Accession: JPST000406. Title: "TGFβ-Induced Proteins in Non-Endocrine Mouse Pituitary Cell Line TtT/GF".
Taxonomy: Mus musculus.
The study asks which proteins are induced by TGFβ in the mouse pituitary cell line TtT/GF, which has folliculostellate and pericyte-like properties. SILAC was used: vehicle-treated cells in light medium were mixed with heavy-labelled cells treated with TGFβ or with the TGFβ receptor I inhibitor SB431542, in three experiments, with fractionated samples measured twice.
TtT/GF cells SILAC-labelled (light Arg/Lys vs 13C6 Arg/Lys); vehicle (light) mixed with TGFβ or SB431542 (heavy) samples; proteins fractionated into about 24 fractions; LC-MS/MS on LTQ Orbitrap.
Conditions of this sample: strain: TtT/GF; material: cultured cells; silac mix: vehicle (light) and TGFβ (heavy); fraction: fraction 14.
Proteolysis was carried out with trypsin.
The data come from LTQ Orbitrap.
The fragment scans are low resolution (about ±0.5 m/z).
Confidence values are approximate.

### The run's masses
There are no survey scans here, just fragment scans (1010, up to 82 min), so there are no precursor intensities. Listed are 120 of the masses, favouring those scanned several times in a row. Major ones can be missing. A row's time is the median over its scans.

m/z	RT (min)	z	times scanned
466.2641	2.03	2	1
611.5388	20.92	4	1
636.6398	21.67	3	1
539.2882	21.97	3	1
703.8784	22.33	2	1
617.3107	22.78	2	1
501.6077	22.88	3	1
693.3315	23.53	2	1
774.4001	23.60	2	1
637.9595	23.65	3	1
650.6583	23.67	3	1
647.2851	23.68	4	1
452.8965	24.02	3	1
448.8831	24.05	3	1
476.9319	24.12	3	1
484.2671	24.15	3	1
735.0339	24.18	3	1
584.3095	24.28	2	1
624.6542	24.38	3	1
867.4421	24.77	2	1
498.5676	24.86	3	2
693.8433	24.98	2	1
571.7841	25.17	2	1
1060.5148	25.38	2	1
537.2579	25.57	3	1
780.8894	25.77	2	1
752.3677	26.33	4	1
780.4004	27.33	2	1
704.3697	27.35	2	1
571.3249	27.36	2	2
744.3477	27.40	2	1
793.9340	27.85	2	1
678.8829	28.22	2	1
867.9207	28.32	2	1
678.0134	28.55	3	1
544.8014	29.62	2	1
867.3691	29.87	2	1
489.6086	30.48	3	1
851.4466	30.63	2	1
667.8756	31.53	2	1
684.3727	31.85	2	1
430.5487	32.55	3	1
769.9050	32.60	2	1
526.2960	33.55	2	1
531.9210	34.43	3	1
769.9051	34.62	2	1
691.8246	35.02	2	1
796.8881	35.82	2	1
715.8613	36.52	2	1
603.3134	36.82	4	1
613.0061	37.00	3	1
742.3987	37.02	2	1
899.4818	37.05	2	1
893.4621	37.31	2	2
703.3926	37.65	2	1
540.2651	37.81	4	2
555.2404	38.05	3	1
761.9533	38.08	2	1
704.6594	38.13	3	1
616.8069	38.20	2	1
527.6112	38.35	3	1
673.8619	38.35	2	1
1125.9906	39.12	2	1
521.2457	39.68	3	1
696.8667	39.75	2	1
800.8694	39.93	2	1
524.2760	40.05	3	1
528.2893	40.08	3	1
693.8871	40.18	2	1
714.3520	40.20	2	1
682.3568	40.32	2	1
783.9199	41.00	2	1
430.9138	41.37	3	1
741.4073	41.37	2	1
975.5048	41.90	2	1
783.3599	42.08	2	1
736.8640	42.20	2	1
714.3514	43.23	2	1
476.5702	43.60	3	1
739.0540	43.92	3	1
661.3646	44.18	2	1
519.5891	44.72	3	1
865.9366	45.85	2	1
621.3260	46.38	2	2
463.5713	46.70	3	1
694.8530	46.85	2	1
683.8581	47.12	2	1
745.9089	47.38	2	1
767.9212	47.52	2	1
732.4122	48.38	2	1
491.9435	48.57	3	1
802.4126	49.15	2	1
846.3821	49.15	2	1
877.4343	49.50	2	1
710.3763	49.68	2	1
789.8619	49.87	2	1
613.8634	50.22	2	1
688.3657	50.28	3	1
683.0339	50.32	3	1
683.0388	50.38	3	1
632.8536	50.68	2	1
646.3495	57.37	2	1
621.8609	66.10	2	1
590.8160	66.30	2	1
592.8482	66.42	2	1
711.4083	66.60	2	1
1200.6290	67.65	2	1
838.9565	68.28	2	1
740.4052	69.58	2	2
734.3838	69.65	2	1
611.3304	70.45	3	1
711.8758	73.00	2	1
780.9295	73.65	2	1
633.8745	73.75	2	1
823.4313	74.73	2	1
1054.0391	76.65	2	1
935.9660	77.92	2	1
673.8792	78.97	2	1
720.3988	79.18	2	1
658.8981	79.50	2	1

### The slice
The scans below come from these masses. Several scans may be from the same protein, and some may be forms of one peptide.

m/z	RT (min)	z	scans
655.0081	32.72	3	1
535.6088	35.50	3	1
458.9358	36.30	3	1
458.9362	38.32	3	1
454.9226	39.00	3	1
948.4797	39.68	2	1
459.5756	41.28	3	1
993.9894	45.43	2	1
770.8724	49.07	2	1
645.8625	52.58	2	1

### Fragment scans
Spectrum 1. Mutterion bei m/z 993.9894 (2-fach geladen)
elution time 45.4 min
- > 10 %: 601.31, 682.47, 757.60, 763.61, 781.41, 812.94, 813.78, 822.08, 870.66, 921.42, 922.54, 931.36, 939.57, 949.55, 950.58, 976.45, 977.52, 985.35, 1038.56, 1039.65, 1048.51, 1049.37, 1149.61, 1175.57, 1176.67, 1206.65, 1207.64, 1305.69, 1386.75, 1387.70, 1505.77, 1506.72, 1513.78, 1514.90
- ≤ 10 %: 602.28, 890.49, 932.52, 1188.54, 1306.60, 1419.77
Peak assignments: 1206.65 is y10 | 1048.51 is y8 | 985.35 is precursor-H2O²⁺ | 1207.64 is y10 isotope | 1305.69 is y11 | 781.41 is b8 | 939.57 is b10 | 1505.77 is y13 | 1049.37 is y8 isotope | 921.42 is b10-H2O | 1506.72 is y13 isotope | 682.47 is b7 | 812.94 is y14-H2O²⁺ | 1149.61 is y9 | 822.08 is y14²⁺ | 922.54 is b10-H2O isotope | 1306.60 is y11 isotope | 1188.54 is y10-H2O
Candidates:
* TTAAHSLVGTPYYMSPER[+6.0201] | fairly confident
* SC[+57.0215]LLPQLHPQPDSGPQGR | doubtful
Different peptides fit this precursor.

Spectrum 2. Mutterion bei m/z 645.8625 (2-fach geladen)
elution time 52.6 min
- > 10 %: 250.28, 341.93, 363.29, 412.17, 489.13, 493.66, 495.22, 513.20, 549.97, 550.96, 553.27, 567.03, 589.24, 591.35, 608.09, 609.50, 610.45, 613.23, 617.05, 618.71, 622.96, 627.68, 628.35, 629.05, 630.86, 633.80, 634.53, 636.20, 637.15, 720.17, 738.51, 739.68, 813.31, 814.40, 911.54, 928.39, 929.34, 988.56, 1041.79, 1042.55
Peak assignments: 637.15 is precursor-H2O²⁺ | 928.39 is b8 | 738.51 is y6 | 553.27 is b5 | 988.56 is y8 | 549.97 is y9-H2O²⁺ | 929.34 is b8 isotope | 363.29 is y3 | 591.35 is y5 | 250.28 is y2 | 739.68 is y6 isotope | 813.31 is b7 | 412.17 is a4
Candidates:
* SSQHLFLDLPK[+6.0201] | confident

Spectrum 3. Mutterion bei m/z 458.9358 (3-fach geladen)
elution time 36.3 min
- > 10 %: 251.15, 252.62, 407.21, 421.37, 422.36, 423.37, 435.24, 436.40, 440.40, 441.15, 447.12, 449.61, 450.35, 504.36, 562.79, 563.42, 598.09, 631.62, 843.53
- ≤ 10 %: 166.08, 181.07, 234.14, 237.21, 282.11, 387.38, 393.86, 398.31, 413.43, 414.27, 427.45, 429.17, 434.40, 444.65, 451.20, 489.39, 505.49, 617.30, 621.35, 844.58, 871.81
Peak assignments: 421.37 is y10³⁺ | 562.79 is y9²⁺ | 504.36 is y4 | 843.53 is y7 | 251.15 is b2 | 436.40 is b7²⁺ | 252.62 is y4²⁺ | 631.62 is y10²⁺ | 598.09 is b10²⁺ | 407.21 is y3 | 234.14 is b2-NH3 | 844.58 is y7 isotope | 398.31 is b3 | 505.49 is y4 isotope | 413.43 is y7-H2O²⁺ | 427.45 is b7-H2O²⁺ | 617.30 is y5 | 489.39 is y8²⁺ | 181.07 is y1
Candidates:
* IHFK[+6.0201]PELPPER[+6.0201] | confident

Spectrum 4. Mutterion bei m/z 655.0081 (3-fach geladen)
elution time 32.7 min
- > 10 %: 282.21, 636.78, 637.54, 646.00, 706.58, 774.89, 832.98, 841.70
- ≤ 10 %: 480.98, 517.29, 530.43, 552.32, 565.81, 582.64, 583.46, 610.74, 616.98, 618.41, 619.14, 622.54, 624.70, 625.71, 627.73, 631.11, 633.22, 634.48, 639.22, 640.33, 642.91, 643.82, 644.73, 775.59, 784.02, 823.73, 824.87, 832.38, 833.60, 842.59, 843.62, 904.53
Peak assignments: 841.70 is b16²⁺ | 282.21 is y2 | 774.89 is y14²⁺ or b15-H2O²⁺ | 706.58 is y13²⁺ | 619.14 is y11²⁺ | 633.22 is y5 | 616.98 is y17³⁺ | 832.38 is b16-H2O²⁺ | 639.22 is b6 | 565.81 is b11²⁺ | 784.02 is b15²⁺ | 552.32 is b5 | 622.54 is b12²⁺ | 530.43 is b10²⁺ | 904.53 is y8
Candidates:
* DSLVHSSPHVALSHVDTR[+6.0201] | confident

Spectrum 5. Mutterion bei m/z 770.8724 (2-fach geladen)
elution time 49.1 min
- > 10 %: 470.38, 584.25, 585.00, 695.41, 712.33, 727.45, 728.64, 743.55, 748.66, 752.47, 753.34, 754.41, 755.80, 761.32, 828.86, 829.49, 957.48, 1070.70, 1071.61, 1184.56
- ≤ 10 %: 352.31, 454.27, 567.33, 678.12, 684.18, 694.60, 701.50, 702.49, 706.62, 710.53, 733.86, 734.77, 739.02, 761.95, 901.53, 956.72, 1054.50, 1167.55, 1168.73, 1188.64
Peak assignments: 829.49 is y7 | 1071.61 is y9 | 957.48 is y8 | 695.41 is b7-NH3 | 712.33 is b7 | 1184.56 is y10 | 584.25 is b6 | 470.38 is b5 | 761.95 is precursor-H2O²⁺ | 1167.55 is y10-NH3 | 1054.50 is y9-NH3 | 567.33 is b6-NH3 | 454.27 is y4
Candidates:
* AGEVINQPMM[+15.9949]MAAR[+6.0201] | tentative
* AGEVINQPM[+15.9949]MMAAR[+6.0201] | doubtful
Positional isomers that this scan does not fully resolve.

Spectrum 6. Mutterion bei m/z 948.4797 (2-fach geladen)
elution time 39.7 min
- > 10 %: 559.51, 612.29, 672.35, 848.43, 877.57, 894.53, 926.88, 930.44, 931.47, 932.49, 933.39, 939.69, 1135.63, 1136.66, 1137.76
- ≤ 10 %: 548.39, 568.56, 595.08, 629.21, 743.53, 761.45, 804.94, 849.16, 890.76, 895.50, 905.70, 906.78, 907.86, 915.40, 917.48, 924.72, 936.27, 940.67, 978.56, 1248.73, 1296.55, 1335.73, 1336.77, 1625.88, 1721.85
Peak assignments: 1135.63 is y11 | 1136.66 is y11 isotope | 939.69 is precursor-H2O²⁺ | 877.57 is y8-NH3 | 894.53 is y8 | 559.51 is y5 or y11-H2O²⁺ | 848.43 is y17²⁺ | 568.56 is y11²⁺ | 1335.73 is y13 | 743.53 is b8-H2O | 761.45 is b8 | 1248.73 is y12 | 804.94 is y16²⁺ | 895.50 is y8 isotope | 1721.85 is b18 | 1336.77 is y13 isotope | 915.40 is b10
Candidates:
* SLSSGESLPGSPTHSLSPR | confident

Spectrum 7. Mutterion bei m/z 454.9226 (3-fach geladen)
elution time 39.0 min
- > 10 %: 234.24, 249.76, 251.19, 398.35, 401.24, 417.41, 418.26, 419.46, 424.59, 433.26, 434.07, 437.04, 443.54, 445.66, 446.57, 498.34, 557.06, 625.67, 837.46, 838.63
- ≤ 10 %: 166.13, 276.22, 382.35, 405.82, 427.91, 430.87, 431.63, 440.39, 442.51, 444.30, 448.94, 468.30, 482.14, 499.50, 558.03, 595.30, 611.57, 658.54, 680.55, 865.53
Against scan 3, this peptide measures about 12.04 Da lighter. Shared peaks include scan 3's b2 and b3. Shifted by that mass, divided by the ion's charge: scan 3's y9²⁺ to 557.06, y10²⁺ to 625.67, y10³⁺ to 417.41.
Peak assignments: 417.41 is y10³⁺ | 557.06 is y9²⁺ | 498.34 is y4 | 251.19 is b2 | 433.26 is b7²⁺ | 837.46 is y7 | 419.46 is y7²⁺ | 249.76 is y4²⁺ | 398.35 is b3 | 401.24 is y3 | 625.67 is y10²⁺ | 838.63 is y7 isotope | 482.14 is b8²⁺ | 865.53 is b7 | 499.50 is y4 isotope | 448.94 is precursor-H2O³⁺
Candidates:
* IHFKPELPPER | confident

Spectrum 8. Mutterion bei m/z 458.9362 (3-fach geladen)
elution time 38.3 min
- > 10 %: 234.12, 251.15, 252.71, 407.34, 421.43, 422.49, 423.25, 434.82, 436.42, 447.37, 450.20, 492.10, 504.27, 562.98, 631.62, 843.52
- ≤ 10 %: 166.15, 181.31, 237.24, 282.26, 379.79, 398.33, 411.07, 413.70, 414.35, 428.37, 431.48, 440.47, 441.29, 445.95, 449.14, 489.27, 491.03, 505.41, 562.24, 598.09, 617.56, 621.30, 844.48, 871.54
Same precursor as scan 3, but 2 min later. Recurring here: that scan's y3, y4, y4²⁺, y7, y8²⁺, y9²⁺, y10²⁺ and y10³⁺.
Peak assignments: 421.43 is y10³⁺ | 562.98 is y9²⁺ | 504.27 is y4 | 436.42 is b7²⁺ | 843.52 is y7 | 251.15 is b2 | 252.71 is y4²⁺ | 631.62 is y10²⁺ | 407.34 is y3 | 234.12 is b2-NH3 | 598.09 is b10²⁺ | 871.54 is b7 | 844.48 is y7 isotope | 398.33 is b3 | 505.41 is y4 isotope | 379.79 is b6²⁺ | 489.27 is y8²⁺ | 181.31 is y1
Candidates:
* IHFK[+6.0201]PELPPER[+6.0201] | confident

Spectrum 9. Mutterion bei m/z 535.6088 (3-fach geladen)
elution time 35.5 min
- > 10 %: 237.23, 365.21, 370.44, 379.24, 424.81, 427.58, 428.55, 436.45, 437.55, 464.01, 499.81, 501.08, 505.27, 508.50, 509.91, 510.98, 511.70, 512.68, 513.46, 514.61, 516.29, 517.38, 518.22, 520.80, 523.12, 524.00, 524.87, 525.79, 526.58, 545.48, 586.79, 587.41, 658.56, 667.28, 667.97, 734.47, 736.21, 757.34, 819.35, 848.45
Peak assignments: 509.91 is b9²⁺ | 848.45 is y7 | 379.24 is b7²⁺ | 587.41 is y5 | 667.28 is y12²⁺ | 436.45 is b8²⁺ | 734.47 is y6 | 757.34 is b7 | 516.29 is y4 | 424.81 is y7²⁺ | 545.48 is b10²⁺ | 736.21 is y13²⁺
Candidates:
* K[+6.0201]HPDSSVNFAEFSK[+6.0201] | confident

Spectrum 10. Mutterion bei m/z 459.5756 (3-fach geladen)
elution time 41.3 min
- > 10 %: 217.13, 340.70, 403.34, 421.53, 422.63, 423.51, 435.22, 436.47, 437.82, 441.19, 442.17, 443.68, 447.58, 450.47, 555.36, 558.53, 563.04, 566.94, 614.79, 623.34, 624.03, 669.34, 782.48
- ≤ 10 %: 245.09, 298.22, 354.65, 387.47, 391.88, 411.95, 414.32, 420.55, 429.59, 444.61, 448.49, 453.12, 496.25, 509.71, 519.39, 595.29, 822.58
Peak assignments: 623.34 is y10²⁺ | 566.94 is y9²⁺ | 669.34 is y5 | 442.17 is y3 | 441.19 is y7²⁺ | 782.48 is y6 | 217.13 is a2 | 555.36 is y4 | 595.29 is b5 | 354.65 is b6²⁺ | 245.09 is b2 | 411.95 is b7²⁺ | 496.25 is b4 | 509.71 is y8²⁺ | 391.88 is y6²⁺ | 298.22 is b5²⁺ | 822.58 is b7
Candidates:
* MLNHVLNIC[+57.0215]EK[+6.0201] | confident

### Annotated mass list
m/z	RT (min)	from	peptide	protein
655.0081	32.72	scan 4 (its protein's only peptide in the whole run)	DSLVHSSPHVALSHVDTR[+6.0201]	Ptgfrn (rests on one peptide)
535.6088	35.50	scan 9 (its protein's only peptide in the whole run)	K[+6.0201]HPDSSVNFAEFSK[+6.0201]	Hmgb2 (rests on one peptide)
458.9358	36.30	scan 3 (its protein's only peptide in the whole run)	IHFK[+6.0201]PELPPER[+6.0201]	Maoa (rests on one peptide)
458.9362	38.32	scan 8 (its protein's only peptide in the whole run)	IHFK[+6.0201]PELPPER[+6.0201]	Maoa (rests on one peptide)
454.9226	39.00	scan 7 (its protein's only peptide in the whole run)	IHFKPELPPER	Maoa (rests on one peptide)
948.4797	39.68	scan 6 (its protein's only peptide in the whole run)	SLSSGESLPGSPTHSLSPR	Mast4 (rests on one peptide)
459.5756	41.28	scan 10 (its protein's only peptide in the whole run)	MLNHVLNIC[+57.0215]EK[+6.0201]	Naa50 (rests on one peptide)
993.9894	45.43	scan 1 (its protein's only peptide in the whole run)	TTAAHSLVGTPYYMSPER[+6.0201]	Nek6 (or a close relative) (rests on one peptide)
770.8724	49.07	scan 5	AGEVINQPMM[+15.9949]MAAR[+6.0201] (only a guess)	Vcl, if the peptide is right
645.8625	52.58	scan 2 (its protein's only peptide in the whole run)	SSQHLFLDLPK[+6.0201]	Mars1 (rests on one peptide)